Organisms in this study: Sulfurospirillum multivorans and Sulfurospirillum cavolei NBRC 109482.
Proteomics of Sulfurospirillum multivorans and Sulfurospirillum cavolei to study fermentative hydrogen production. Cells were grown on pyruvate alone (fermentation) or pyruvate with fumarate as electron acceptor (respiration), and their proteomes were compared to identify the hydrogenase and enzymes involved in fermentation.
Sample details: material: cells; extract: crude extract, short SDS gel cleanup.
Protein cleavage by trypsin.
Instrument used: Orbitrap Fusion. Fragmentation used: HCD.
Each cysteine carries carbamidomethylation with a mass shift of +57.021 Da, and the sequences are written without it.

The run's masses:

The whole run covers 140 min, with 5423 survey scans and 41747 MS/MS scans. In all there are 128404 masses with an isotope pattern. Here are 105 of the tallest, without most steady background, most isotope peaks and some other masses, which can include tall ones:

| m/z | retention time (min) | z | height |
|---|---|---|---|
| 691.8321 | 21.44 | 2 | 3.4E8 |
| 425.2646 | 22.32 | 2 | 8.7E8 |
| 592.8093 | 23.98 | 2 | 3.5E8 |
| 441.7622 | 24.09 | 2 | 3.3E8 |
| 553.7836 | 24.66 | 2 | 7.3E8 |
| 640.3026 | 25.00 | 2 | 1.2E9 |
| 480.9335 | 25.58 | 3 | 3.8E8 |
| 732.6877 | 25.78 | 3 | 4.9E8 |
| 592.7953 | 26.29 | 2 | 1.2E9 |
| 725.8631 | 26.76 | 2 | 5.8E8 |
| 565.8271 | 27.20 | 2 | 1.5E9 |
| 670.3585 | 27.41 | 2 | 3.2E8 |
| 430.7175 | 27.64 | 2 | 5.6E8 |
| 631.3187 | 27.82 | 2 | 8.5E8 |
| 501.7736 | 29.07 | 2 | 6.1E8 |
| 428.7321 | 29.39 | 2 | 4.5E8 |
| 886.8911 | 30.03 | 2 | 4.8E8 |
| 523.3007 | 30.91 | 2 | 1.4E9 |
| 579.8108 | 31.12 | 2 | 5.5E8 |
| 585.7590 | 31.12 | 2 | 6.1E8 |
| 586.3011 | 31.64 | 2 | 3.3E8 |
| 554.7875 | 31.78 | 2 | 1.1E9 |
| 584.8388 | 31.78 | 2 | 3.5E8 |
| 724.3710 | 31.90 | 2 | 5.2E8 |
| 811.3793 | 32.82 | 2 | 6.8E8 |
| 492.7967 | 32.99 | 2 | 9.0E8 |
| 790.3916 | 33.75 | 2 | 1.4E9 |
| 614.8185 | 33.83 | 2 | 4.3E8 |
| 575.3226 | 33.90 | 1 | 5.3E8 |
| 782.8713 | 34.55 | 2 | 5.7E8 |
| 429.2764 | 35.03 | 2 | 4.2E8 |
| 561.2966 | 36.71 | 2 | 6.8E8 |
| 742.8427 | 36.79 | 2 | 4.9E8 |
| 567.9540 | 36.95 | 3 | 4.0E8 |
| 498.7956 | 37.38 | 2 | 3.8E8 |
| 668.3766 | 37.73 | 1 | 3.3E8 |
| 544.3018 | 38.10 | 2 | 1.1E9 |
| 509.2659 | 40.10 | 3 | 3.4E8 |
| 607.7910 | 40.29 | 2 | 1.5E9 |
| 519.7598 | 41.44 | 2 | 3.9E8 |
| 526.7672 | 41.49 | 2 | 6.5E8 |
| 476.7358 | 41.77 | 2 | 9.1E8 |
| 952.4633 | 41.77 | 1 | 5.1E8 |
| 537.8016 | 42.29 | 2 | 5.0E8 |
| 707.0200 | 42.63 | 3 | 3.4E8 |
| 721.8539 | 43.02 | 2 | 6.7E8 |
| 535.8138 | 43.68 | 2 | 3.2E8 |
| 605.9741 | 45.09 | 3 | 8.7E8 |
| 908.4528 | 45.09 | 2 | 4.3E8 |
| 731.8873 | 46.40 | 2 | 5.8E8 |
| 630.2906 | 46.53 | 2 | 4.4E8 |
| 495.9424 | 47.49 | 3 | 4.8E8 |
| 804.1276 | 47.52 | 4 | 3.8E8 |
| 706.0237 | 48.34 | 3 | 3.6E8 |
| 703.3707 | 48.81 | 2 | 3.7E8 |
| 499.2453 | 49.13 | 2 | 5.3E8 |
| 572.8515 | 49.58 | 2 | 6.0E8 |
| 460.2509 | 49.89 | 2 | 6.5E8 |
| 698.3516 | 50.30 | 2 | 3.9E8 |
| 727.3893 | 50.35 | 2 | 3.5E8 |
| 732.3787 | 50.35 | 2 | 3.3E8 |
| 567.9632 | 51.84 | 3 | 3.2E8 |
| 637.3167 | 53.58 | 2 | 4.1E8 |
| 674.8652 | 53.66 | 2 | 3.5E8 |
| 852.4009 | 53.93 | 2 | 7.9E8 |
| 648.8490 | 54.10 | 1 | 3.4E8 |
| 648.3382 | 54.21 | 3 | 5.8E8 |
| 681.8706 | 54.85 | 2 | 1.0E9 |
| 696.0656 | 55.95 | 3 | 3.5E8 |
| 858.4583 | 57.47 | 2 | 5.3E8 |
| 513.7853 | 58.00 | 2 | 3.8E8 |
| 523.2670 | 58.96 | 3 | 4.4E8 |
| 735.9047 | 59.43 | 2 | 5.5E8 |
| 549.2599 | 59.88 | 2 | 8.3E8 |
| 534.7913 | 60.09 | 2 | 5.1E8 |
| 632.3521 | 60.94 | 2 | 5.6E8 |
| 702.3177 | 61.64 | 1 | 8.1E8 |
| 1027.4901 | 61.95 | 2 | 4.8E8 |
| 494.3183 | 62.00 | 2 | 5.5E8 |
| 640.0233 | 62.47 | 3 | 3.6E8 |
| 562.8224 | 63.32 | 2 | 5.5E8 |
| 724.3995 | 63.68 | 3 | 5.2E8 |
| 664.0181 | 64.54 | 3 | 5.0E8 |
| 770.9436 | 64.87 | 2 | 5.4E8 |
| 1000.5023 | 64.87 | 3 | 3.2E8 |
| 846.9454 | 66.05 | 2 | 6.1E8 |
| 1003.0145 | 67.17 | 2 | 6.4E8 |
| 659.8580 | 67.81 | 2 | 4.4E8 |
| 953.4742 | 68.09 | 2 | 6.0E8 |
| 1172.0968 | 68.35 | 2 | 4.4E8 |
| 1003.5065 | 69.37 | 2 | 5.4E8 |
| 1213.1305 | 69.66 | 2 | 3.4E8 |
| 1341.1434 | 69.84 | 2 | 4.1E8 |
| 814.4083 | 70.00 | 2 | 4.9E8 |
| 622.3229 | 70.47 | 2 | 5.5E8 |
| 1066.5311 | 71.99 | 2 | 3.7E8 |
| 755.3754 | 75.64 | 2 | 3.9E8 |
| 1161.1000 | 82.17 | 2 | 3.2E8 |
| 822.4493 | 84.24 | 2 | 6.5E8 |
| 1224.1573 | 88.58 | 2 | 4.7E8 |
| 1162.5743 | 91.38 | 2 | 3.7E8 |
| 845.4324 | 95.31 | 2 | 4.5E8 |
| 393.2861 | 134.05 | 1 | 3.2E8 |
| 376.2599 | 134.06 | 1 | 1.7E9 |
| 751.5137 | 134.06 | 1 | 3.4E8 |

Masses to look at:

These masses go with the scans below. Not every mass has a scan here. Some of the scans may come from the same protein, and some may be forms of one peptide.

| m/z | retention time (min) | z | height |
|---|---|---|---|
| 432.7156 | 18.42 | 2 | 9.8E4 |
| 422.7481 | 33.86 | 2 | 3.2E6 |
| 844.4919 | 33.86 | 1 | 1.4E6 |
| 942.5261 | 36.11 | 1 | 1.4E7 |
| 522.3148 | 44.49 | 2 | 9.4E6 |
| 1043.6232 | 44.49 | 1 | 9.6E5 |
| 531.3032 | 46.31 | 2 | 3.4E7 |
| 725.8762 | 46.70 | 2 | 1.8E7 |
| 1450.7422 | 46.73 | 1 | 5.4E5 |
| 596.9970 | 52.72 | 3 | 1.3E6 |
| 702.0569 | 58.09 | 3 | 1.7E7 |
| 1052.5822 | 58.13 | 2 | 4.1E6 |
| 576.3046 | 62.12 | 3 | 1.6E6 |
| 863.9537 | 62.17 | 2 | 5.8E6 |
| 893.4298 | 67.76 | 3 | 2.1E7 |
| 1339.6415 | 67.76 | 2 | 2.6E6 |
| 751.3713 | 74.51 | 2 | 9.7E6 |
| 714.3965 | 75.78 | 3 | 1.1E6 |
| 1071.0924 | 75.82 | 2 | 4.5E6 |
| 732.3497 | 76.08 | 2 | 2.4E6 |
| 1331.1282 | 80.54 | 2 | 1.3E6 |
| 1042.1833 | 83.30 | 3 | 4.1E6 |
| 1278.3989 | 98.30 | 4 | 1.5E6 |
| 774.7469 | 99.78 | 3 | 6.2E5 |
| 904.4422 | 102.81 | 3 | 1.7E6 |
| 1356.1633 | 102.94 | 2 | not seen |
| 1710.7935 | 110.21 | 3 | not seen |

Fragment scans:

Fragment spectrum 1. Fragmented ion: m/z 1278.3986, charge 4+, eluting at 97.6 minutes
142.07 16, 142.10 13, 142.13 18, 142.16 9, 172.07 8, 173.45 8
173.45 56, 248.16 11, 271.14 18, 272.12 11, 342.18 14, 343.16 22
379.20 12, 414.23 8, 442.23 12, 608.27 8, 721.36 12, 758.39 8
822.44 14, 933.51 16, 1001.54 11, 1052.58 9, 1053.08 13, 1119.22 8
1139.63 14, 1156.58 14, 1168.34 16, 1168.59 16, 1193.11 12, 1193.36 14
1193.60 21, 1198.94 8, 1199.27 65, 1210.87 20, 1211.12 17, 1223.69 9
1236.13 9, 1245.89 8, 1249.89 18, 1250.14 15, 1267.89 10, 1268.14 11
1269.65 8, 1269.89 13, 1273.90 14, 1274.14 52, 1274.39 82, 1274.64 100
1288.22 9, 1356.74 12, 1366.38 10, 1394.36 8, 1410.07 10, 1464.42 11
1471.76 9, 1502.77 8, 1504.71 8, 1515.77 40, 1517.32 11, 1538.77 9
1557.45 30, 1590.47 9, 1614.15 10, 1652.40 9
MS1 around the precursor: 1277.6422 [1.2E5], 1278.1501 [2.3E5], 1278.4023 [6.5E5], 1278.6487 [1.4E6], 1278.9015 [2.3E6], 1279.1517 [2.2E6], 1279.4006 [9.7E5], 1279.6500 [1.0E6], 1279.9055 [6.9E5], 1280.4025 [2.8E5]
Fragment assignments: no ion series assigned
Top hit: no reliable match

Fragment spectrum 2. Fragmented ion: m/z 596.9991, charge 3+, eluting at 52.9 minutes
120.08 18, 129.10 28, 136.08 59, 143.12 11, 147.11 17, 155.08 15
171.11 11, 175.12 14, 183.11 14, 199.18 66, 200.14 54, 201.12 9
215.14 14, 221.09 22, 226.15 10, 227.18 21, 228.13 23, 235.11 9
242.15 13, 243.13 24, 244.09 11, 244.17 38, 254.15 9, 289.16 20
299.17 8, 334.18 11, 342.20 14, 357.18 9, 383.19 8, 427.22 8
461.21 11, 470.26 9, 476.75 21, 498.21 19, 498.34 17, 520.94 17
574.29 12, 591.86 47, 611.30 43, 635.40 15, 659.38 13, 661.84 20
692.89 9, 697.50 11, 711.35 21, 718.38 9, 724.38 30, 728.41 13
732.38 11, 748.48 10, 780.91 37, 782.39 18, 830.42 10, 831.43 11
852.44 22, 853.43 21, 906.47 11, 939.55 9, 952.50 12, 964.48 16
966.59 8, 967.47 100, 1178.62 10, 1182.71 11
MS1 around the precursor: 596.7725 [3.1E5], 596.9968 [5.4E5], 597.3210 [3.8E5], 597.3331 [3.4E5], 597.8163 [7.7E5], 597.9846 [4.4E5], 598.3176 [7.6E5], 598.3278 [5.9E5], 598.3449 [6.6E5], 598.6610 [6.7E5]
Fragment assignments: 147.11 is y1+; 244.17 is y2+; 697.50 is y6+; 1182.71 is y11+; 591.86 is y11++; 692.89 is y13++; 728.41 is y14++; 221.09 is b2+; 334.18 is b3+; 129.10 is y1-H2O+; 226.15 is y2-H2O+; 136.08 is immonium Y
Top hit: YGIASDPSDSVVIKIPK
Assignment confidence: very likely, 90%
Close rivals: none
Source protein: Fibronectin domain-containing lipoprotein (SMUL_0845, A0AA86AM29)

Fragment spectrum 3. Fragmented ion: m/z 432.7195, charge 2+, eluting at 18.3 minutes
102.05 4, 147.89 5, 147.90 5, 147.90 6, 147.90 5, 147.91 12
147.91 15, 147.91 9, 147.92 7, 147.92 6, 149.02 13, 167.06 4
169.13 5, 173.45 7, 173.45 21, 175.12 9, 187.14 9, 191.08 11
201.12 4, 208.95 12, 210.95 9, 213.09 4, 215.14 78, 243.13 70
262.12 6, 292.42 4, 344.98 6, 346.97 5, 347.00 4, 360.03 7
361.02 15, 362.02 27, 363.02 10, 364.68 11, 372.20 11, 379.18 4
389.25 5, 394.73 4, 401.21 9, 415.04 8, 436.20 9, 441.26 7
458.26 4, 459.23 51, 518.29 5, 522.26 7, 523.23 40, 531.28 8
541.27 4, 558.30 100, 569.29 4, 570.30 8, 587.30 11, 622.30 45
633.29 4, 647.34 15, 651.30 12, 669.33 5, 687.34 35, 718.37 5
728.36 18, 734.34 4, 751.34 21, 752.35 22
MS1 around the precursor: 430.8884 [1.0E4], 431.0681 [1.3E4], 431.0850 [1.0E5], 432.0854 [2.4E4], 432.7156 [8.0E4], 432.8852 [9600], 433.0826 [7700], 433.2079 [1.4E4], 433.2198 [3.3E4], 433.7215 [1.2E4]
Fragment assignments: 175.12 is y1+; 379.18 is y3+; 436.20 is y4+; 523.23 is y5+; 262.12 is y5++; 622.30 is y6+; 751.34 is y7+; 243.13 is b2+; 372.20 is y4-CH4SO+; 459.23 is y5-CH4SO+; 558.30 is y6-CH4SO+; 687.34 is y7-CH4SO+; 215.14 is a2+; 102.05 is immonium E
Top hit: IEVSGGM(ox)R
Assignment confidence: very likely, 90%
Close rivals: none
Source protein: 3-oxoacyl-[acyl-carrier-protein] reductase FabG (SMUL_0363, A0AA86AJ33)

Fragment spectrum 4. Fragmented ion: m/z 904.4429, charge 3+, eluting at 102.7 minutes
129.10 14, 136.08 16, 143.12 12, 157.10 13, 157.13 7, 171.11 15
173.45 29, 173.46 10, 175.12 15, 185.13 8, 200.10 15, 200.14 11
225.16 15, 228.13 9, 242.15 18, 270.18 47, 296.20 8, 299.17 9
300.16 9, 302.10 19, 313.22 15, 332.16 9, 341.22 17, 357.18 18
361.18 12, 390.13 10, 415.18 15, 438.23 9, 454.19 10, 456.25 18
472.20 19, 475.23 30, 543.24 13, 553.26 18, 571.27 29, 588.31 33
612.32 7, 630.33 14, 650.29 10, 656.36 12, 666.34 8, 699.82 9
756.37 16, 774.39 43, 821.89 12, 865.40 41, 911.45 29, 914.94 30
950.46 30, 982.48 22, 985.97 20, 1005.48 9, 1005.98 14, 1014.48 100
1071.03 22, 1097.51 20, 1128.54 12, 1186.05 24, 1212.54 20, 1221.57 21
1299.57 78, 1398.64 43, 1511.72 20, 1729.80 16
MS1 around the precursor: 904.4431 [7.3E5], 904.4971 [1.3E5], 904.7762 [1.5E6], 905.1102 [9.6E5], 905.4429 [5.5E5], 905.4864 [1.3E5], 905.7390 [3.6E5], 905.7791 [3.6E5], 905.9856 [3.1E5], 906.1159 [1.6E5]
Fragment assignments: 175.12 is y1+; 361.18 is y3+; 475.23 is y4+; 588.31 is y5+; 774.39 is y6+; 911.45 is y7+; 982.48 is y8+; 1097.51 is y9+; 1212.54 is y10+; 1299.57 is y11+; 650.29 is y11++; 1398.64 is y12+; 699.82 is y12++; 1511.72 is y13+; 756.37 is y13++; 821.89 is y14++; 865.40 is y15++; 914.94 is y16++; 950.46 is y17++; 985.97 is y18++; 1014.48 is y19++; 1071.03 is y20++; 1128.54 is y21++; 1186.05 is y22++; 1221.57 is y23++; 157.10 is b2+; 270.18 is b3+; 341.22 is b4+; 456.25 is b5+; 571.27 is b6+; 1005.48 is y19-H2O++; 438.23 is b5-H2O+; 553.26 is b6-H2O+; 666.34 is b7-H2O+; 129.10 is a2+; 313.22 is a4+; 143.12 is internal GL-CO; 157.13 is internal LA-CO; 171.11 is internal GL; 185.13 is internal LA; 200.10 is internal GAA; 200.14 is internal IN-CO; 228.13 is internal IN; 242.15 is internal GLA; 299.17 is internal GAAV; 300.16 is internal LAD; 302.10 is internal ADD; 332.16 is internal SML; 357.18 is internal GLAD; 415.18 is internal LADD; 1005.98 is y19-H2O++ iso1
Top hit: VGLADDIGAAVSMLVSDDAHWINGER
Assignment confidence: near certain, 99%
Close rivals: none
Source protein: 3-oxoacyl-[acyl-carrier-protein] reductase FabG (SMUL_0363, A0AA86AJ33)

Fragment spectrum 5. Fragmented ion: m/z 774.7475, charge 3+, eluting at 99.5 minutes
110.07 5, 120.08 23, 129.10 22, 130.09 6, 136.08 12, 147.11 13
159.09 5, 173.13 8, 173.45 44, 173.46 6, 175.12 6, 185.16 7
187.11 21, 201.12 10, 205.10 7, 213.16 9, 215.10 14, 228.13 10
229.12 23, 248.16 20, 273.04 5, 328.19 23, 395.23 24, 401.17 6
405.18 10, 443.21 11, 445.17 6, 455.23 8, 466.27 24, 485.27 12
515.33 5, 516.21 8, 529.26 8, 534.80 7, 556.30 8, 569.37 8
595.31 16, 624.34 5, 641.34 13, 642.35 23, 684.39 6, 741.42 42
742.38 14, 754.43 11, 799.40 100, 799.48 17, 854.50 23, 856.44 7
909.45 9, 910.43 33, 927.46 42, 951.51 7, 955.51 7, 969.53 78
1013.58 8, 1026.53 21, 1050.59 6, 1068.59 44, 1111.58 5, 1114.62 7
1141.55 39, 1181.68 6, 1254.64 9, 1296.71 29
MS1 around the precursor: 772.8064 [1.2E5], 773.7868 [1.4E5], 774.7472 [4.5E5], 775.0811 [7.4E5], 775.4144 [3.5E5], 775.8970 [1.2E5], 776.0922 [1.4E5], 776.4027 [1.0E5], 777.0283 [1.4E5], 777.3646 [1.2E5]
Fragment assignments: 147.11 is y1+; 248.16 is y2+; 395.23 is y3+; 466.27 is y4+; 595.31 is y5+; 742.38 is y6+; 799.40 is y7+; 927.46 is y8+; 1026.53 is y9+; 1141.55 is y10+; 1254.64 is y11+; 401.17 is b4+; 529.26 is b5+; 642.35 is b6+; 741.42 is b7+; 854.50 is b8+; 969.53 is b9+; 485.27 is b9++; 1068.59 is b10+; 534.80 is b10++; 1181.68 is b11+; 1296.71 is b12+; 129.10 is y1-H2O+; 130.09 is y1-NH3+; 909.45 is y8-H2O+; 910.43 is y8-NH3+; 455.23 is y8-H2O++; 624.34 is b6-H2O+; 951.51 is b9-H2O+; 1050.59 is b10-H2O+; 185.16 is internal LV-CO; 187.11 is internal DV-CO; 201.12 is internal DL-CO; 205.10 is internal GF; 213.16 is internal LV; 215.10 is internal DV; 228.13 is internal VQ; 229.12 is internal DL; 328.19 is internal VLD; 405.18 is internal GFEA; 443.21 is internal DVLD; 120.08 is immonium F
Top hit: GDLDKLVLDVLDVQGFEAFTK
Assignment confidence: near certain, 99%
Close rivals: none
Source protein: dUTPase (SMUL_2611, A0AA86AQC5)

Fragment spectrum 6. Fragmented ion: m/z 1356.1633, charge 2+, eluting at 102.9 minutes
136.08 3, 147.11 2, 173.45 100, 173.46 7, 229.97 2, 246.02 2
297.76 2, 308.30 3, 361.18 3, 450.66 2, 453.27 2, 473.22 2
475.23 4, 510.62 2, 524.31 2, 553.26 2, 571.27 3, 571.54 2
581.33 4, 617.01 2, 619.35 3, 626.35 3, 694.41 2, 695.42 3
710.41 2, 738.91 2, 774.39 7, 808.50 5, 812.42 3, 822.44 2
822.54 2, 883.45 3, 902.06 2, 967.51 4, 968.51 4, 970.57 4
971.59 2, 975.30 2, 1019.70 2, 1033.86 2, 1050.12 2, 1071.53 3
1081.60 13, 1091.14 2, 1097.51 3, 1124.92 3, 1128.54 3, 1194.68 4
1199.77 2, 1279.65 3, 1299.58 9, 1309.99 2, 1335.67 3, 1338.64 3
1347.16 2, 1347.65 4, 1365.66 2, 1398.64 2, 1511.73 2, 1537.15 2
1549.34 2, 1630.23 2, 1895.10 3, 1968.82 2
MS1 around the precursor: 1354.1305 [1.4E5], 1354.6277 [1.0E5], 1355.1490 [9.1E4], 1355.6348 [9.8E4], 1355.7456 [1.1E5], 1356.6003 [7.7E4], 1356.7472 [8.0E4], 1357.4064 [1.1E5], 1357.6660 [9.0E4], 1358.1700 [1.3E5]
The same neutral mass as scan 4, at another charge and at about the same time. The peaks in common include that scan's y3+, y4+, y6+, y9+, y11+, y12+, y13+ and y21++.
Fragment assignments: 361.18 is y3+; 475.23 is y4+; 774.39 is y6+; 1097.51 is y9+; 1299.58 is y11+; 1398.64 is y12+; 1511.73 is y13+; 1128.54 is y21++; 571.27 is b6+; 812.42 is b9+; 883.45 is b10+; 553.26 is b6-H2O+; 1347.16 is prec-H2O++; 1347.65 is prec-NH3++
Top hit: VGLADDIGAAVSMLVSDDAHWINGER
Assignment confidence: very likely, 90%
Close rivals: none
Source protein: 3-oxoacyl-[acyl-carrier-protein] reductase FabG (SMUL_0363, A0AA86AJ33)

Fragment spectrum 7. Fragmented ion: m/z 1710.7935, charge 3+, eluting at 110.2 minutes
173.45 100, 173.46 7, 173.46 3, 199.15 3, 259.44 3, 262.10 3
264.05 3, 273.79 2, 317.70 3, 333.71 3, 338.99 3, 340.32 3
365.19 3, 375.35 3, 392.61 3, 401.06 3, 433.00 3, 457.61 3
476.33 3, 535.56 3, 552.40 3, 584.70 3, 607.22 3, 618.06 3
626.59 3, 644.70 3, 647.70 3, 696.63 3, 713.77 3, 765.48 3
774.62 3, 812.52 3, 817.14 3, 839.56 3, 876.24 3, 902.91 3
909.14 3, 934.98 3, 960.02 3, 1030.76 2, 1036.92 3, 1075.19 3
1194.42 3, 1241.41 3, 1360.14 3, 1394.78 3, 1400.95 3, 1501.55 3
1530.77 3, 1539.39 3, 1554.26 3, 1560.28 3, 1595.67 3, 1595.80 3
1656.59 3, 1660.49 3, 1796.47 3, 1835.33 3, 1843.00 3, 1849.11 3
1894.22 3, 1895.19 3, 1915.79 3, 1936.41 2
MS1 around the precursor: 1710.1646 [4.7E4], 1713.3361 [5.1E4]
Fragment assignments: no ion series assigned
Top hit: unidentified

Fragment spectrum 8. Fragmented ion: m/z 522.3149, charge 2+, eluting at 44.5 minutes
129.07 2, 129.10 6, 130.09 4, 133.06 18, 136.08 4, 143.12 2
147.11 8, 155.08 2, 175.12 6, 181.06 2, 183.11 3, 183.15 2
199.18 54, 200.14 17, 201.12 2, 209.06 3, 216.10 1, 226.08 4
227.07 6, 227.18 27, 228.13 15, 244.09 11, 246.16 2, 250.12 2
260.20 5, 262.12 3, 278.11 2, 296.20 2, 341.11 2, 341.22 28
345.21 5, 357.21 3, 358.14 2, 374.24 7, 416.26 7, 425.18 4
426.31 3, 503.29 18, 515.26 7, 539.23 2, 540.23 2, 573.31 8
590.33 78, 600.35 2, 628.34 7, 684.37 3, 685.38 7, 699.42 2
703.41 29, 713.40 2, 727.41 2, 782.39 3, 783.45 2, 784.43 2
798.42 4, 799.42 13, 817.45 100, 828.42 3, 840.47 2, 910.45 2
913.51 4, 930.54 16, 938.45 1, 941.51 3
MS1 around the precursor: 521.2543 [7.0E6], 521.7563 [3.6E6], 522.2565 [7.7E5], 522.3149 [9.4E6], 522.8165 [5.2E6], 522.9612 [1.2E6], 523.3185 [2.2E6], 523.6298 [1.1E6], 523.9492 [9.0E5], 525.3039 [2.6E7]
Fragment assignments: 175.12 is y1+; 246.16 is y2+; 416.26 is y4+; 503.29 is y5+; 590.33 is y6+; 703.41 is y7+; 817.45 is y8+; 930.54 is y9+; 227.18 is b2+; 341.22 is b3+; 913.51 is y9-NH3+; 199.18 is a2+; 183.11 is internal IS-H2O; 200.14 is internal LN-CO; 201.12 is internal IS; 228.13 is internal LN
Top hit: ILNISSGLAR
Assignment confidence: near certain, 99%
Close rivals: none
Source protein: 3-oxoacyl-[acyl-carrier-protein] reductase FabG (SMUL_0363, A0AA86AJ33)

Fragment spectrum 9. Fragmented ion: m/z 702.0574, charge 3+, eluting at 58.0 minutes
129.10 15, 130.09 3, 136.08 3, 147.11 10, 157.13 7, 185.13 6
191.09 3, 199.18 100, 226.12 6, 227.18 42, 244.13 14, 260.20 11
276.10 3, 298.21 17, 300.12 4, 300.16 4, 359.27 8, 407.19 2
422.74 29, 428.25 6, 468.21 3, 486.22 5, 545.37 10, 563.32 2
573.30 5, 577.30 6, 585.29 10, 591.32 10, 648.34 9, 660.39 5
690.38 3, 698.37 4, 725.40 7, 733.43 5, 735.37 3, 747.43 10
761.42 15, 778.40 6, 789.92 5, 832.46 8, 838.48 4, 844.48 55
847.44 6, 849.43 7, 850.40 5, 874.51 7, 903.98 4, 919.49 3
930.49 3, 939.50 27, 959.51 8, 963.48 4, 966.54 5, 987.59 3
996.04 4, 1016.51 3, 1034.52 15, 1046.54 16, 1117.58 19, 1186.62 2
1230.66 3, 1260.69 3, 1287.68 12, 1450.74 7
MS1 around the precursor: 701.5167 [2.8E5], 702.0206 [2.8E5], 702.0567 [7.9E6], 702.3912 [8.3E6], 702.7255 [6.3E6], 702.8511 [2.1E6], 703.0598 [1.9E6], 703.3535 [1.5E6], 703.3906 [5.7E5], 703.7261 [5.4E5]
Fragment assignments: 147.11 is y1+; 260.20 is y2+; 359.27 is y3+; 545.37 is y5+; 660.39 is y6+; 747.43 is y7+; 844.48 is y8+; 422.74 is y8++; 959.51 is y9+; 1046.54 is y10+; 1117.58 is y11+; 1230.66 is y12+; 1287.68 is y13+; 1450.74 is y14+; 789.92 is y15++; 847.44 is y16++; 903.98 is y17++; 939.50 is y18++; 996.04 is y19++; 227.18 is b2+; 298.21 is b3+; 874.51 is b8+; 987.59 is b9+; 1260.69 is b12+; 129.10 is y1-H2O+; 130.09 is y1-NH3+; 930.49 is y18-H2O++; 199.18 is a2+; 157.13 is internal IA-CO; 185.13 is internal IA; 244.13 is internal DK; 300.12 is internal SDP; 300.16 is internal AID; 407.19 is internal DKY; 428.25 is internal AIDK; 486.22 is internal PSDSV; 585.29 is internal PSDSVV; 136.08 is immonium Y
Top hit: IIAIDKYGIASDPSDSVVIK
Assignment confidence: near certain, 99%
Close rivals: none
Source protein: Fibronectin domain-containing lipoprotein (SMUL_0845, A0AA86AM29)

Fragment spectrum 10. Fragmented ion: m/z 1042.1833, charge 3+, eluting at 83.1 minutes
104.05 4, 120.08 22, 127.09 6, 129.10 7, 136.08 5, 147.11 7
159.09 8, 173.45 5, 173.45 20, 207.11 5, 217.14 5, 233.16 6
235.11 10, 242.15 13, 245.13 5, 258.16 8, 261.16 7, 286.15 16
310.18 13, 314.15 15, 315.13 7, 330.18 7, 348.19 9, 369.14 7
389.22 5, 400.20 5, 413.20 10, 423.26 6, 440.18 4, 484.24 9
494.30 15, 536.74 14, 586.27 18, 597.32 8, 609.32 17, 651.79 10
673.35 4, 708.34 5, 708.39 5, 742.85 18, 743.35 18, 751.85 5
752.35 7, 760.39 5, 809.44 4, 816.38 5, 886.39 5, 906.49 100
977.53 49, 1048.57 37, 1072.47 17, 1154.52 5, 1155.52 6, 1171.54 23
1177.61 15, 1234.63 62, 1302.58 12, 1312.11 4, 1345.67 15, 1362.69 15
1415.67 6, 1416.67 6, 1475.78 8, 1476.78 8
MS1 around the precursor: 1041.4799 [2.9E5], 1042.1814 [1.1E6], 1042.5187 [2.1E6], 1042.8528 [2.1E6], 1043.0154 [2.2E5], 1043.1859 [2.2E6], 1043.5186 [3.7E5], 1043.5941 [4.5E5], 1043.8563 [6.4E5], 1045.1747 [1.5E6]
Fragment assignments: 147.11 is y1+; 310.18 is y2+; 423.26 is y3+; 494.30 is y4+; 609.32 is y5+; 708.39 is y6+; 809.44 is y7+; 906.49 is y8+; 977.53 is y9+; 1048.57 is y10+; 1177.61 is y11+; 1234.63 is y12+; 1362.69 is y13+; 1475.78 is y14+; 286.15 is b2+; 400.20 is b3+; 1072.47 is b9+; 536.74 is b9++; 1171.54 is b10+; 586.27 is b10++; 1302.58 is b11+; 651.79 is b11++; 1415.67 is b12+; 708.34 is b12++; 751.85 is b13++; 129.10 is y1-H2O+; 1345.67 is y13-NH3+; 1154.52 is b10-NH3+; 742.85 is b13-H2O++; 816.38 is b14-H2O++; 258.16 is a2+; 207.11 is internal SF-CO; 217.14 is internal ML-CO; 233.16 is internal FL-CO; 235.11 is internal SF; 242.15 is internal LQ; 245.13 is internal ML; 261.16 is internal FL; 315.13 is internal QGE; 330.18 is internal LSF-H2O; 348.19 is internal LSF; 389.22 is internal FLQ; 413.20 is internal PTVD; 484.24 is internal PTVDA; 597.32 is internal PTVDAL; 104.05 is immonium M; 120.08 is immonium F; 136.08 is immonium Y; 159.09 is immonium W; 743.35 is b13-H2O++ iso1; 752.35 is b13++ iso1; 1155.52 is b10-NH3+ iso1; 1416.67 is b12+ iso1; 1476.78 is y14+ iso1
Top hit: VWNGKEDNEVMLSFLQGEAAPTVDALYK
Assignment confidence: near certain, 99%
Close rivals: none
Source protein: dUTPase (SMUL_2611, A0AA86AQC5)

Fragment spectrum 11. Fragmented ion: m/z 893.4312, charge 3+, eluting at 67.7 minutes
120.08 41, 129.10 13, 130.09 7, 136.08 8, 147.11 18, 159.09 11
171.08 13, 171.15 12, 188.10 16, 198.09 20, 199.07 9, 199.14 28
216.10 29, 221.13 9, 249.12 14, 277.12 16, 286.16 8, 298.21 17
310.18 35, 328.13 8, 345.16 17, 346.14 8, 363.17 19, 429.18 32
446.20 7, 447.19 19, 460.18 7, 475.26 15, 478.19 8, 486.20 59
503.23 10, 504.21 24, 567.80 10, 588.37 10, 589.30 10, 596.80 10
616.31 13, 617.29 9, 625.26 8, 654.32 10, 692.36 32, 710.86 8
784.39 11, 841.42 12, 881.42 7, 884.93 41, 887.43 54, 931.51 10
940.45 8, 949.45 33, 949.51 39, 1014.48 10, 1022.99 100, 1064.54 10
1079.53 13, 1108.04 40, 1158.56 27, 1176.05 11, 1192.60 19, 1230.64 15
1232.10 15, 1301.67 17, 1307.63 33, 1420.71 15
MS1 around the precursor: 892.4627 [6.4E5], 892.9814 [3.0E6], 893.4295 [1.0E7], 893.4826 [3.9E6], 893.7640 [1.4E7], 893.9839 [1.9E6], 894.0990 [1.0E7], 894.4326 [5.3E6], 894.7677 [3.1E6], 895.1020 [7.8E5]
Fragment assignments: 147.11 is y1+; 310.18 is y2+; 692.36 is y6+; 949.51 is y8+; 475.26 is y8++; 1064.54 is y9+; 1192.60 is y10+; 596.80 is y10++; 1307.63 is y11+; 654.32 is y11++; 1420.71 is y12+; 710.86 is y12++; 784.39 is y13++; 841.42 is y14++; 884.93 is y15++; 949.45 is y16++; 1022.99 is y17++; 1079.53 is y18++; 1108.04 is y19++; 1158.56 is y20++; 1232.10 is y21++; 216.10 is b2+; 363.17 is b3+; 129.10 is y1-H2O+; 130.09 is y1-NH3+; 940.45 is y16-H2O++; 1014.48 is y17-NH3++; 198.09 is b2-H2O+; 199.07 is b2-NH3+; 345.16 is b3-H2O+; 346.14 is b3-NH3+; 446.20 is b4-H2O+; 447.19 is b4-NH3+; 503.23 is b5-H2O+; 504.21 is b5-NH3+; 616.31 is b6-H2O+; 617.29 is b6-NH3+; 1176.05 is b21-H2O++; 188.10 is a2+; 887.43 is prec-H2O+++; 221.13 is internal FT-CO; 249.12 is internal FT; 277.12 is internal FE; 478.19 is internal FESN; 120.08 is immonium F; 136.08 is immonium Y
Top hit: QSFTGIFESNFIDQDTRPGVEYK
Assignment confidence: near certain, 99%
Close rivals: none
Source protein: Fibronectin domain-containing lipoprotein (SMUL_0845, A0AA86AM29)
Another precursor seems to contribute: VVVWANNADEVSQILK (2+, m/z 892.98): 199.14 is b2+; 298.21 is b3+; 588.37 is y5+; 931.51 is y8+; 1230.64 is y11+; 1301.67 is y12+

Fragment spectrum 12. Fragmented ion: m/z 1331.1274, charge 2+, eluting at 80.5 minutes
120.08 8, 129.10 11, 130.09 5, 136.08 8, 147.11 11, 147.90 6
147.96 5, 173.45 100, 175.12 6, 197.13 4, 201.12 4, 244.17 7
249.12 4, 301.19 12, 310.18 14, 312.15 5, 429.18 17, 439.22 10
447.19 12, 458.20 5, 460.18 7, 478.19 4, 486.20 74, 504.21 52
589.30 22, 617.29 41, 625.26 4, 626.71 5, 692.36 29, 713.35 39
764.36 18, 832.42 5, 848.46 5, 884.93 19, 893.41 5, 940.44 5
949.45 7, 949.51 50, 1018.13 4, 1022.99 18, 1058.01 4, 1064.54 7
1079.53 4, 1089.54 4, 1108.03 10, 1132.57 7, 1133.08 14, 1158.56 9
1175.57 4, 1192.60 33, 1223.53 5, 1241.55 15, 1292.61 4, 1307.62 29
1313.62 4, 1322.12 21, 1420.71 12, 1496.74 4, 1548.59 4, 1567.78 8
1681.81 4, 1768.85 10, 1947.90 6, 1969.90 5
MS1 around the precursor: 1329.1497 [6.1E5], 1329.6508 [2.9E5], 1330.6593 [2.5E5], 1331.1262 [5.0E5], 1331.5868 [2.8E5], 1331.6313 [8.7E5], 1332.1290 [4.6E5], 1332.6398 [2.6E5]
Compared with scan 11, this peptide measures about 17.03 Da lighter. The peaks in common include that scan's y11+, y12+, y15++, y16++, y17++, y18++, y19++ and y20++.
Fragment assignments: 147.11 is y1+; 310.18 is y2+; 439.22 is y3+; 692.36 is y6+; 848.46 is y7+; 949.51 is y8+; 1064.54 is y9+; 1192.60 is y10+; 1307.62 is y11+; 1420.71 is y12+; 1567.78 is y13+; 1681.81 is y14+; 1768.85 is y15+; 884.93 is y15++; 949.45 is y16++; 1022.99 is y17++; 1079.53 is y18++; 1108.03 is y19++; 1158.56 is y20++; 447.19 is b4+; 504.21 is b5+; 617.29 is b6+; 764.36 is b7+; 893.41 is b8+; 1241.55 is b11+; 1969.90 is b17+; 129.10 is y1-H2O+; 130.09 is y1-NH3+; 1175.57 is y10-NH3+; 940.44 is y16-H2O++; 429.18 is b4-H2O+; 486.20 is b5-H2O+; 1223.53 is b11-H2O+; 589.30 is a6+; 1322.12 is prec-H2O++; 249.12 is internal FT; 478.19 is internal FESN; 120.08 is immonium F; 136.08 is immonium Y
Top hit: (pyro)-QSFTGIFESNFIDQDTRPGVEYK
Assignment confidence: near certain, 99%
Close rivals: none
Source protein: Fibronectin domain-containing lipoprotein (SMUL_0845, A0AA86AM29)

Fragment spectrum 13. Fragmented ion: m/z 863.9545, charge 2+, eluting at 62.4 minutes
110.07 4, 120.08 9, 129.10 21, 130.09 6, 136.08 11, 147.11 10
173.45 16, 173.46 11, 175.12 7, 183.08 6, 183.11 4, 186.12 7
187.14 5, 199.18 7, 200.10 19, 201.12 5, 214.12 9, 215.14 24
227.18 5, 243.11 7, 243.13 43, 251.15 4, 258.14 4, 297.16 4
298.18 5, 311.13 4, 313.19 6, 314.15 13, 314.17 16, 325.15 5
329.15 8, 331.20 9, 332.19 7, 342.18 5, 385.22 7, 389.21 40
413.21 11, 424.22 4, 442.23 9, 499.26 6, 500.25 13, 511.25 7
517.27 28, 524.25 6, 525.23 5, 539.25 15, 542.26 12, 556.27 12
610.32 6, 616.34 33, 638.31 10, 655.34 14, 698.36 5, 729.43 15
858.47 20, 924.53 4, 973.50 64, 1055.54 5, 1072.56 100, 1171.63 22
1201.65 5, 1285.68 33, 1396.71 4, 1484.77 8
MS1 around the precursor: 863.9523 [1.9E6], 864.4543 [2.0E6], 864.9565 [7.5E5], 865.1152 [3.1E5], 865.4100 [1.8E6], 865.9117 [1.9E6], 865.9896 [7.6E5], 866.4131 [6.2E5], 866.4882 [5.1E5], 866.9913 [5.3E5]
Fragment assignments: 147.11 is y1+; 332.19 is y3+; 389.21 is y4+; 517.27 is y5+; 616.34 is y6+; 729.43 is y7+; 858.47 is y8+; 973.50 is y9+; 1072.56 is y10+; 1171.63 is y11+; 1285.68 is y12+; 1484.77 is y14+; 243.13 is b2+; 314.17 is b3+; 442.23 is b4+; 556.27 is b5+; 655.34 is b6+; 129.10 is y1-H2O+; 130.09 is y1-NH3+; 258.14 is y2-NH3+; 500.25 is y5-NH3+; 1055.54 is y10-NH3+; 1396.71 is y13-NH3+; 698.36 is y13-H2O++; 424.22 is b4-H2O+; 539.25 is b5-NH3+; 638.31 is b6-NH3+; 215.14 is a2+; 186.12 is internal NV-CO; 200.10 is internal AQ; 214.12 is internal NV; 243.11 is internal QN; 311.13 is internal EAQ-H2O; 313.19 is internal NVV; 314.15 is internal AQN; 329.15 is internal EAQ; 342.18 is internal QNV; 413.21 is internal AQNV
Top hit: IEAQNVVDEIVQGGQK
Assignment confidence: near certain, 99%
Close rivals: none
Source protein: 3-oxoacyl-[acyl-carrier-protein] reductase FabG (SMUL_0363, A0AA86AJ33)

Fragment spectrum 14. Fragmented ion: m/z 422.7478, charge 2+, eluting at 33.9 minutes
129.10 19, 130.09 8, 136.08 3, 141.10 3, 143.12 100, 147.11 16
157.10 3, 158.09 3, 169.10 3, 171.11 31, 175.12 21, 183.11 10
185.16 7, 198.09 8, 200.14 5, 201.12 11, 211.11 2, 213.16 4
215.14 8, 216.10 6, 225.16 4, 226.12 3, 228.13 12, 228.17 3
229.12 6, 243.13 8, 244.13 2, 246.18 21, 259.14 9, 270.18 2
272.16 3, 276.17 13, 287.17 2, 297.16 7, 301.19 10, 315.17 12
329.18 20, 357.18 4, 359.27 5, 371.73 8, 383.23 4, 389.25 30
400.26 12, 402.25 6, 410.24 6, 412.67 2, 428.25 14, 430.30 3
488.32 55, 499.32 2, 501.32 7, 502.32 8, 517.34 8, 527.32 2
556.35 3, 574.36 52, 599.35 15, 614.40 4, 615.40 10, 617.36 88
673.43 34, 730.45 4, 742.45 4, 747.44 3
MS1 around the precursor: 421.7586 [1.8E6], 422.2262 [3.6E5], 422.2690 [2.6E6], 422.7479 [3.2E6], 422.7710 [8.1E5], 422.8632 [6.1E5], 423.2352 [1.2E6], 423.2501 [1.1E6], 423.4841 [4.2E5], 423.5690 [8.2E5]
Fragment assignments: 175.12 is y1+; 276.17 is y2+; 389.25 is y3+; 488.32 is y4+; 617.36 is y5+; 730.45 is y6+; 228.13 is b3+; 357.18 is b4+; 158.09 is y1-NH3+; 259.14 is y2-NH3+; 599.35 is y5-H2O+; 200.14 is a3+; 329.18 is a4+
Top hit: GGIEVLTR
Assignment confidence: near certain, 99%
Close rivals: none
Source protein: 3-oxoacyl-[acyl-carrier-protein] reductase FabG (SMUL_0363, A0AA86AJ33)
Another precursor seems to contribute: GLVGSAIVK (2+, m/z 422.27): 147.11 is y1+; 171.11 is b2+; 246.18 is y2+; 270.18 is b3+; 359.27 is y3+; 430.30 is y4+; 517.34 is y5+; 574.36 is y6+; 673.43 is y7+

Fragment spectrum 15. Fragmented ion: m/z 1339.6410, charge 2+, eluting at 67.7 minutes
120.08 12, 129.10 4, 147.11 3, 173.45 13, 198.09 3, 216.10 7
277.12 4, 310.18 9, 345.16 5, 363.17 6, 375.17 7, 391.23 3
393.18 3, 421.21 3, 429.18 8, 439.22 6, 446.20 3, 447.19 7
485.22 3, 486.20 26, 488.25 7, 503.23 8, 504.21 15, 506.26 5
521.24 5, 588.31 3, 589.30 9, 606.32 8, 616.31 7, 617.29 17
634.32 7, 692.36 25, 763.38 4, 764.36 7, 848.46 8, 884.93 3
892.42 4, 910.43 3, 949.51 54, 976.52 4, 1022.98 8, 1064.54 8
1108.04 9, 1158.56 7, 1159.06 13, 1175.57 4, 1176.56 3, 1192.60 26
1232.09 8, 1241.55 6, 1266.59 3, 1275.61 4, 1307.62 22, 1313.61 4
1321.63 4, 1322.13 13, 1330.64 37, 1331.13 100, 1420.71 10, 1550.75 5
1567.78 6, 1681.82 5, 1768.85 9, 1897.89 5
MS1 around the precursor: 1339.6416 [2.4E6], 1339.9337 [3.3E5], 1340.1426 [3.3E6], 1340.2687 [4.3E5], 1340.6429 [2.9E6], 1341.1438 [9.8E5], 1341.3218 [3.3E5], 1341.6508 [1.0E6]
The same neutral mass as scan 11, in a different charge state and at about the same time. Recurring here: scan 11's y10+, y11+, y12+, y15++, y17++, y19++, y20++ and y21++.
Fragment assignments: 147.11 is y1+; 310.18 is y2+; 439.22 is y3+; 692.36 is y6+; 848.46 is y7+; 949.51 is y8+; 1064.54 is y9+; 1192.60 is y10+; 1307.62 is y11+; 1420.71 is y12+; 1567.78 is y13+; 1681.82 is y14+; 1768.85 is y15+; 884.93 is y15++; 1897.89 is y16+; 1022.98 is y17++; 1108.04 is y19++; 1158.56 is y20++; 1232.09 is y21++; 1275.61 is y22++; 216.10 is b2+; 363.17 is b3+; 521.24 is b5+; 634.32 is b6+; 910.43 is b8+; 1266.59 is b22++; 129.10 is y1-H2O+; 421.21 is y3-H2O+; 1175.57 is y10-NH3+; 1550.75 is y13-NH3+; 198.09 is b2-H2O+; 345.16 is b3-H2O+; 446.20 is b4-H2O+; 447.19 is b4-NH3+; 503.23 is b5-H2O+; 504.21 is b5-NH3+; 616.31 is b6-H2O+; 617.29 is b6-NH3+; 763.38 is b7-H2O+; 764.36 is b7-NH3+; 892.42 is b8-H2O+; 1241.55 is b11-NH3+; 606.32 is a6+; 1330.64 is prec-H2O++; 1331.13 is prec-NH3++; 277.12 is internal FE; 393.18 is internal SFTG; 120.08 is immonium F; 1159.06 is y20++ iso1
Top hit: QSFTGIFESNFIDQDTRPGVEYK
Assignment confidence: near certain, 99%
Close rivals: none
Source protein: Fibronectin domain-containing lipoprotein (SMUL_0845, A0AA86AM29)

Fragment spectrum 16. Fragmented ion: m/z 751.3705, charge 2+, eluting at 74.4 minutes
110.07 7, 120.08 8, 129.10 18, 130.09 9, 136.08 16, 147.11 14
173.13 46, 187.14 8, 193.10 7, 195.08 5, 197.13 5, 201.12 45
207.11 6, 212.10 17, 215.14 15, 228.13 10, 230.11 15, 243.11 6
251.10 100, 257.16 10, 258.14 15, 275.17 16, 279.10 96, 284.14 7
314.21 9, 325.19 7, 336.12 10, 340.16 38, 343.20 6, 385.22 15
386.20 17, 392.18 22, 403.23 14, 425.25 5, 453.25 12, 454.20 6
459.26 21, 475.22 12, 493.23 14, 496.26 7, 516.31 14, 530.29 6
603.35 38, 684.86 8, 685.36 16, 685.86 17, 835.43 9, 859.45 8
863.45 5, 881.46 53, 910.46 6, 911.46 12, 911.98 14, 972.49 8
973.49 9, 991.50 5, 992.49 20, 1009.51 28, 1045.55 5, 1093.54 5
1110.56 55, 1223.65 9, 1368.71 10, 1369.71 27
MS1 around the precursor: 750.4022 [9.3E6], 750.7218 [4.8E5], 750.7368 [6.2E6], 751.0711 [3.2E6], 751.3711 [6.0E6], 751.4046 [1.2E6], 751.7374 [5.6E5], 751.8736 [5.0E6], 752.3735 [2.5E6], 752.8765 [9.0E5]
Fragment assignments: 147.11 is y1+; 275.17 is y2+; 403.23 is y3+; 516.31 is y4+; 603.35 is y5+; 881.46 is y7+; 1009.51 is y8+; 1110.56 is y9+; 1223.65 is y10+; 279.10 is b2+; 392.18 is b3+; 493.23 is b4+; 129.10 is y1-H2O+; 130.09 is y1-NH3+; 257.16 is y2-H2O+; 258.14 is y2-NH3+; 385.22 is y3-H2O+; 386.20 is y3-NH3+; 863.45 is y7-H2O+; 991.50 is y8-H2O+; 992.49 is y8-NH3+; 496.26 is y8-H2O++; 1093.54 is y9-NH3+; 1368.71 is y11-H2O+; 684.86 is y11-H2O++; 475.22 is b4-H2O+; 251.10 is a2+; 187.14 is internal LT-CO; 197.13 is internal LT-H2O; 212.10 is internal TQ-H2O; 215.14 is internal LT; 230.11 is internal TQ; 325.19 is internal LTQ-H2O; 343.20 is internal LTQ; 120.08 is immonium F; 136.08 is immonium Y
Top hit: DYLTQMFSLQQK
Assignment confidence: near certain, 99%
Close rivals: none
Source protein: dUTPase (SMUL_2611, A0AA86AQC5)
Another precursor seems to contribute: SLINPNQIPWLHSAFAPSQK (3+, m/z 750.07): 201.12 is b2+; 314.21 is b3+; 459.26 is y4+; 530.29 is y5+; 835.43 is y8+; 972.49 is y9+

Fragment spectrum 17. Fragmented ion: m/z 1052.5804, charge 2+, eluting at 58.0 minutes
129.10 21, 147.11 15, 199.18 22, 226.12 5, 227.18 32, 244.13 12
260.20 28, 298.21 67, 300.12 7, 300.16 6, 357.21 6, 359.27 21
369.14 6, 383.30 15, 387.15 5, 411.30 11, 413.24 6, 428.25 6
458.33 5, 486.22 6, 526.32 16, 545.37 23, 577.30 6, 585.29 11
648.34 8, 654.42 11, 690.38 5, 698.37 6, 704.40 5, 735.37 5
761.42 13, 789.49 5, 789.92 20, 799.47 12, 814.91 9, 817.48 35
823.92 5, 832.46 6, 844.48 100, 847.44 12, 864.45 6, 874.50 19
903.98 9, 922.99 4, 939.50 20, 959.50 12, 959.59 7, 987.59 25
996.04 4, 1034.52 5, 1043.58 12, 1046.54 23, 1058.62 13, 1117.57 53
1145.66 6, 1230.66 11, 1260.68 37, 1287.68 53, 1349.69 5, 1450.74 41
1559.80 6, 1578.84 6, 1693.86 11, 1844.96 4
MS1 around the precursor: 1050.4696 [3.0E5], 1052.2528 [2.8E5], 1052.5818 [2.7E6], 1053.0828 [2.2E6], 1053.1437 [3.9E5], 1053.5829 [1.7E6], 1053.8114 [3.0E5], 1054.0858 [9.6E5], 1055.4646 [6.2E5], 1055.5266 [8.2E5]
The same neutral mass as scan 9, in a different charge state and at about the same time. Shared peaks include that scan's y12+, y13+, y14+, y15++, y16++, y17++, y18++ and y19++.
Fragment assignments: 147.11 is y1+; 260.20 is y2+; 359.27 is y3+; 458.33 is y4+; 545.37 is y5+; 844.48 is y8+; 959.50 is y9+; 1046.54 is y10+; 1117.57 is y11+; 1230.66 is y12+; 1287.68 is y13+; 1450.74 is y14+; 1578.84 is y15+; 789.92 is y15++; 1693.86 is y16+; 847.44 is y16++; 903.98 is y17++; 939.50 is y18++; 996.04 is y19++; 227.18 is b2+; 298.21 is b3+; 411.30 is b4+; 526.32 is b5+; 654.42 is b6+; 817.48 is b7+; 874.50 is b8+; 987.59 is b9+; 1058.62 is b10+; 1145.66 is b11+; 1260.68 is b12+; 1559.80 is b15+; 823.92 is b16++; 1844.96 is b18+; 922.99 is b18++; 129.10 is y1-H2O+; 799.47 is b7-H2O+; 814.91 is b16-H2O++; 864.45 is b17-H2O++; 199.18 is a2+; 383.30 is a4+; 789.49 is a7+; 959.59 is a9+; 1043.58 is prec-H2O++; 244.13 is internal DK; 300.12 is internal SDP; 300.16 is internal AID; 357.21 is internal IDK; 387.15 is internal SDPS; 413.24 is internal IAID; 428.25 is internal AIDK; 486.22 is internal PSDSV; 585.29 is internal PSDSVV
Top hit: IIAIDKYGIASDPSDSVVIK
Assignment confidence: near certain, 99%
Close rivals: none
Source protein: Fibronectin domain-containing lipoprotein (SMUL_0845, A0AA86AM29)

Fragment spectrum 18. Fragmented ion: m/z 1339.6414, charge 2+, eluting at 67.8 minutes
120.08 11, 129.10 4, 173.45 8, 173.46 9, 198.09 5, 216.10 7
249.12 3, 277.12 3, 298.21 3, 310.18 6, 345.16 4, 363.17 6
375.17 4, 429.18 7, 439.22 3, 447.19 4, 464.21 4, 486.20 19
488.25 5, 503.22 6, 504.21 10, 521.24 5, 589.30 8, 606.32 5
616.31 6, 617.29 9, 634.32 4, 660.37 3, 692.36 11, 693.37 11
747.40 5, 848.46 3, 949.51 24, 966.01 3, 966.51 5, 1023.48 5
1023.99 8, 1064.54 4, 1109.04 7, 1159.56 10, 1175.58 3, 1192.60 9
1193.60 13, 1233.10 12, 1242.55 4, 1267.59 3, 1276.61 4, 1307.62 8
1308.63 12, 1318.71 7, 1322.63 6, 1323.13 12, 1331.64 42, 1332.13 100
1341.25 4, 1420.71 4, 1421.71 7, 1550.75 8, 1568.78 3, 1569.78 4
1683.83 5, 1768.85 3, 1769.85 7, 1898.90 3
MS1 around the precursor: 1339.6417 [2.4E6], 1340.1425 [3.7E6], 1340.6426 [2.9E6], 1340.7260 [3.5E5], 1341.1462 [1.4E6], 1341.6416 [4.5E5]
Same precursor as scan 15 and at about the same time. Shared peaks include scan 15's y6+, y7+, y8+, y9+, y10+, y11+, y12+ and y15+.
Fragment assignments: 310.18 is y2+; 439.22 is y3+; 692.36 is y6+; 848.46 is y7+; 949.51 is y8+; 1064.54 is y9+; 1192.60 is y10+; 1307.62 is y11+; 1420.71 is y12+; 1768.85 is y15+; 216.10 is b2+; 363.17 is b3+; 464.21 is b4+; 521.24 is b5+; 634.32 is b6+; 129.10 is y1-H2O+; 1175.58 is y10-NH3+; 1550.75 is y13-NH3+; 198.09 is b2-H2O+; 345.16 is b3-H2O+; 447.19 is b4-NH3+; 503.22 is b5-H2O+; 504.21 is b5-NH3+; 616.31 is b6-H2O+; 617.29 is b6-NH3+; 606.32 is a6+; 120.08 is immonium F; 1308.63 is y11+ iso1
Top hit: QSFTGIFESNFIDQDTRPGVEYK
Assignment confidence: near certain, 99%
Close rivals: none
Source protein: Fibronectin domain-containing lipoprotein (SMUL_0845, A0AA86AM29)

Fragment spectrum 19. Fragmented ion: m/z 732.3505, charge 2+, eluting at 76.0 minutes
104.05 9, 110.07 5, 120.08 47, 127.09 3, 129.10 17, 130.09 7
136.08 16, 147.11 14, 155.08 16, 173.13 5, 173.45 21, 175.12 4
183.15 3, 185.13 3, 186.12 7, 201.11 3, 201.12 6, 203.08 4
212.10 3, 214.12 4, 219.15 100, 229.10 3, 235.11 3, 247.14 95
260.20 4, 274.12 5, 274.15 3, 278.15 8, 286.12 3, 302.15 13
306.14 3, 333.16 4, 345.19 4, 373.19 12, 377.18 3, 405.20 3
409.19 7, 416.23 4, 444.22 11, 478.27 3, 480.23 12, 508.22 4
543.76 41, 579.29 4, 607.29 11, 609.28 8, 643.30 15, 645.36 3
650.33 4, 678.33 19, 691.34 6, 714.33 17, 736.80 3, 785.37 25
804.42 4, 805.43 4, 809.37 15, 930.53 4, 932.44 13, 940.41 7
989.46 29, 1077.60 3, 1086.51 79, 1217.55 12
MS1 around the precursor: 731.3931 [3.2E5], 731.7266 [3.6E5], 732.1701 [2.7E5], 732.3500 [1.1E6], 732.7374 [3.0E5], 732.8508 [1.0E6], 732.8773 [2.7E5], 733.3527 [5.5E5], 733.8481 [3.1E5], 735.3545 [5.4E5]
Fragment assignments: 147.11 is y1+; 278.15 is y2+; 409.19 is y3+; 480.23 is y4+; 643.30 is y5+; 714.33 is y6+; 785.37 is y7+; 932.44 is y8+; 989.46 is y9+; 1086.51 is y10+; 543.76 is y10++; 1217.55 is y11+; 609.28 is y11++; 247.14 is b2+; 129.10 is y1-H2O+; 130.09 is y1-NH3+; 219.15 is a2+; 127.09 is internal PG-CO; 155.08 is internal PG; 201.11 is internal MP-CO; 203.08 is internal AM; 229.10 is internal MP; 235.11 is internal AY; 286.12 is internal MPG; 302.15 is internal PGF; 306.14 is internal AAY; 373.19 is internal PGFA; 377.18 is internal AAYA; 444.22 is internal PGFAA; 607.29 is internal PGFAAY; 104.05 is immonium M; 120.08 is immonium F; 136.08 is immonium Y
Top hit: FVMPGFAAYAMMK
Assignment confidence: near certain, 99%
Close rivals: none
Source protein: 3-oxoacyl-[acyl-carrier-protein] reductase FabG (SMUL_0363, A0AA86AJ33)

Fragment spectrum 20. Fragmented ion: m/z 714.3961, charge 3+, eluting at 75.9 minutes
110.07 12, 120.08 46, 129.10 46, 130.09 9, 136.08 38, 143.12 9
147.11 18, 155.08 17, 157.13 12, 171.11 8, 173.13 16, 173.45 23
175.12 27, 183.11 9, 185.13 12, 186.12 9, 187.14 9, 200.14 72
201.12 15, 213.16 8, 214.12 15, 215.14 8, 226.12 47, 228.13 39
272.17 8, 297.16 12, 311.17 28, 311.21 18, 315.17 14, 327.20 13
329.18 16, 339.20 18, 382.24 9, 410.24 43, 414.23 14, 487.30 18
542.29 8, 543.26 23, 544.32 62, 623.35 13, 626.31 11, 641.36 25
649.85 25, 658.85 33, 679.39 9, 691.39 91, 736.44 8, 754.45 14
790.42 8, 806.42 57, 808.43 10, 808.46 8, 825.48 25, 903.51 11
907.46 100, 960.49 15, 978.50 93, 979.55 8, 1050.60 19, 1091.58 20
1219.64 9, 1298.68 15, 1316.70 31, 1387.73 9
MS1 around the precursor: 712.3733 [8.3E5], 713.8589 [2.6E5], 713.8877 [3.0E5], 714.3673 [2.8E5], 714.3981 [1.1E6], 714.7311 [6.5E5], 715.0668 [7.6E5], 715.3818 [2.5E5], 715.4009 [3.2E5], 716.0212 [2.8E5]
Fragment assignments: 175.12 is y1+; 487.30 is y5+; 544.32 is y6+; 691.39 is y7+; 806.42 is y8+; 907.46 is y9+; 978.50 is y10+; 1091.58 is y11+; 1219.64 is y13+; 1316.70 is y14+; 658.85 is y14++; 1387.73 is y15+; 228.13 is b2+; 329.18 is b3+; 542.29 is b5+; 641.36 is b6+; 754.45 is b7+; 825.48 is b8+; 979.55 is b10+; 1050.60 is b11+; 960.49 is y10-H2O+; 1298.68 is y14-H2O+; 649.85 is y14-H2O++; 311.17 is b3-H2O+; 410.24 is b4-H2O+; 623.35 is b6-H2O+; 736.44 is b7-H2O+; 808.46 is b8-NH3+; 200.14 is a2+; 155.08 is internal PG; 157.13 is internal IA-CO; 173.13 is internal TV-CO; 183.11 is internal TV-H2O; 185.13 is internal IA; 186.12 is internal VN-CO; 187.14 is internal IT-CO; 201.12 is internal TV; 213.16 is internal VI; 214.12 is internal VN; 215.14 is internal IT; 226.12 is internal APG; 297.16 is internal APGA; 315.17 is internal TVN; 327.20 is internal NVI; 339.20 is internal IAPG; 414.23 is internal TVNV; 120.08 is immonium F
Top hit: NITVNVIAPGAIATDFGGGVVR
Assignment confidence: near certain, 99%
Close rivals: none
Source protein: 3-oxoacyl-[acyl-carrier-protein] reductase FabG (SMUL_0363, A0AA86AJ33)

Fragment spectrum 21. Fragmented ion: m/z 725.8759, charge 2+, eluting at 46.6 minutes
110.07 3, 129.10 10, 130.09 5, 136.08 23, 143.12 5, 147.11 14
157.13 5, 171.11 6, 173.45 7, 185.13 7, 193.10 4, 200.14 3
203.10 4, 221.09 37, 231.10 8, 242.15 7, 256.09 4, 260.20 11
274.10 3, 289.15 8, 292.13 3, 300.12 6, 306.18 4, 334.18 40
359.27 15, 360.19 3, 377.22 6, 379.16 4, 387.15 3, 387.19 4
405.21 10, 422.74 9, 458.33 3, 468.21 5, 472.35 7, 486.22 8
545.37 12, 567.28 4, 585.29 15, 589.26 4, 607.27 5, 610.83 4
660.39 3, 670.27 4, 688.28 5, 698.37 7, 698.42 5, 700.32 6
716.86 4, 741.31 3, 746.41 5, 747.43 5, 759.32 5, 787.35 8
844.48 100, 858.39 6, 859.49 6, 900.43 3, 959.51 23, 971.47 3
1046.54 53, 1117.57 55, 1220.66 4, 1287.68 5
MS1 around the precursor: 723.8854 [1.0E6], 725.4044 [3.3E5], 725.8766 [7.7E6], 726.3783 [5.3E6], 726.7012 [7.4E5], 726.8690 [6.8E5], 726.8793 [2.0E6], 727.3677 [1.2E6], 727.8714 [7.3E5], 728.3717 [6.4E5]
Relative to scan 2, this peptide measures about 338.24 Da lighter. The peaks in common include scan 2's b2+, b3+ and y1+. Moved by the same mass, divided by the ion's charge: that scan's y6+ to 359.27 (y3+ here), y11+ to 844.48 (y8+ here), y11++ to 422.74 (y8++ here).
Fragment assignments: 147.11 is y1+; 260.20 is y2+; 359.27 is y3+; 458.33 is y4+; 545.37 is y5+; 660.39 is y6+; 747.43 is y7+; 844.48 is y8+; 422.74 is y8++; 959.51 is y9+; 1046.54 is y10+; 1117.57 is y11+; 1287.68 is y13+; 221.09 is b2+; 334.18 is b3+; 405.21 is b4+; 607.27 is b6+; 129.10 is y1-H2O+; 130.09 is y1-NH3+; 589.26 is b6-H2O+; 193.10 is a2+; 306.18 is a3+; 377.22 is a4+; 716.86 is prec-H2O++; 143.12 is internal GI-CO; 157.13 is internal IA-CO; 171.11 is internal GI; 185.13 is internal IA; 242.15 is internal GIA; 256.09 is internal ASD-H2O; 274.10 is internal ASD; 300.12 is internal SDP; 387.15 is internal SDPS; 387.19 is internal IASD; 486.22 is internal PSDSV; 585.29 is internal PSDSVV; 136.08 is immonium Y
Top hit: YGIASDPSDSVVIK
Assignment confidence: near certain, 99%
Close rivals: none
Source protein: Fibronectin domain-containing lipoprotein (SMUL_0845, A0AA86AM29)

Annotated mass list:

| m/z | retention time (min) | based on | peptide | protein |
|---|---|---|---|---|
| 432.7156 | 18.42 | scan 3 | IEVSGGM(ox)R | 3-oxoacyl-[acyl-carrier-protein] reductase FabG (A0AA86AJ33) |
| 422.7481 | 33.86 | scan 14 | GGIEVLTR | 3-oxoacyl-[acyl-carrier-protein] reductase FabG (A0AA86AJ33) |
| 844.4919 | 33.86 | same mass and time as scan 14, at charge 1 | GGIEVLTR | 3-oxoacyl-[acyl-carrier-protein] reductase FabG (A0AA86AJ33) |
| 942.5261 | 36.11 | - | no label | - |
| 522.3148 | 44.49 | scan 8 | ILNISSGLAR | 3-oxoacyl-[acyl-carrier-protein] reductase FabG (A0AA86AJ33) |
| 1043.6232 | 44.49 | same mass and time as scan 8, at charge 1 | ILNISSGLAR | 3-oxoacyl-[acyl-carrier-protein] reductase FabG (A0AA86AJ33) |
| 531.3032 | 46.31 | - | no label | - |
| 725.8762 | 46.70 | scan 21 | YGIASDPSDSVVIK | Fibronectin domain-containing lipoprotein (A0AA86AM29) |
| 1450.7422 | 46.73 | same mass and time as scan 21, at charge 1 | YGIASDPSDSVVIK | Fibronectin domain-containing lipoprotein (A0AA86AM29) |
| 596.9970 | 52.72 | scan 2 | YGIASDPSDSVVIKIPK | Fibronectin domain-containing lipoprotein (A0AA86AM29) |
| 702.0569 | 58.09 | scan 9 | IIAIDKYGIASDPSDSVVIK | Fibronectin domain-containing lipoprotein (A0AA86AM29) |
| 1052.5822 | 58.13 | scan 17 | IIAIDKYGIASDPSDSVVIK | Fibronectin domain-containing lipoprotein (A0AA86AM29) |
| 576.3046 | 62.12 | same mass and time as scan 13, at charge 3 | IEAQNVVDEIVQGGQK | 3-oxoacyl-[acyl-carrier-protein] reductase FabG (A0AA86AJ33) |
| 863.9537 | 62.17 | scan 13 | IEAQNVVDEIVQGGQK | 3-oxoacyl-[acyl-carrier-protein] reductase FabG (A0AA86AJ33) |
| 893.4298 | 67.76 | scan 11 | QSFTGIFESNFIDQDTRPGVEYK | Fibronectin domain-containing lipoprotein (A0AA86AM29) |
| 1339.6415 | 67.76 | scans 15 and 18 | QSFTGIFESNFIDQDTRPGVEYK | Fibronectin domain-containing lipoprotein (A0AA86AM29) |
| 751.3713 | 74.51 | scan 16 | DYLTQMFSLQQK | dUTPase (A0AA86AQC5) |
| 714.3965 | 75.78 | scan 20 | NITVNVIAPGAIATDFGGGVVR | 3-oxoacyl-[acyl-carrier-protein] reductase FabG (A0AA86AJ33) |
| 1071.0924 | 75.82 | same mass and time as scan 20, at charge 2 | NITVNVIAPGAIATDFGGGVVR | 3-oxoacyl-[acyl-carrier-protein] reductase FabG (A0AA86AJ33) |
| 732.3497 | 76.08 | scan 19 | FVMPGFAAYAMMK | 3-oxoacyl-[acyl-carrier-protein] reductase FabG (A0AA86AJ33) |
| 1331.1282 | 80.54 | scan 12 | (pyro)-QSFTGIFESNFIDQDTRPGVEYK | Fibronectin domain-containing lipoprotein (A0AA86AM29) |
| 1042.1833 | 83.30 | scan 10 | VWNGKEDNEVMLSFLQGEAAPTVDALYK | dUTPase (A0AA86AQC5) |
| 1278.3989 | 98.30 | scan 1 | no label | - |
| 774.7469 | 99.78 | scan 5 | GDLDKLVLDVLDVQGFEAFTK | dUTPase (A0AA86AQC5) |
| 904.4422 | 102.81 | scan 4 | VGLADDIGAAVSMLVSDDAHWINGER | 3-oxoacyl-[acyl-carrier-protein] reductase FabG (A0AA86AJ33) |
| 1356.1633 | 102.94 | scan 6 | VGLADDIGAAVSMLVSDDAHWINGER | 3-oxoacyl-[acyl-carrier-protein] reductase FabG (A0AA86AJ33) |
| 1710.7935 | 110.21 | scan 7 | no label | - |

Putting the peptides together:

- Scans 2, 9, 11, 12, 15, 17, 18 and 21: 4 peptides of Fibronectin domain-containing lipoprotein (SMUL_0845, A0AA86AM29). These scans cover residues 355-377 and 380-402 of its 403 residues.
- Scans 3, 4, 6, 8, 13, 14, 19 and 20: 7 peptides of 3-oxoacyl-[acyl-carrier-protein] reductase FabG (SMUL_0363, A0AA86AJ33). These scans cover residues 37-52, 137-167, 177-198 and 216-249 of its 250 residues.
- Scans 5, 10 and 16: 3 peptides of dUTPase (SMUL_2611, A0AA86AQC5). These scans cover residues 5-16, 96-116 and 196-223 of its 232 residues.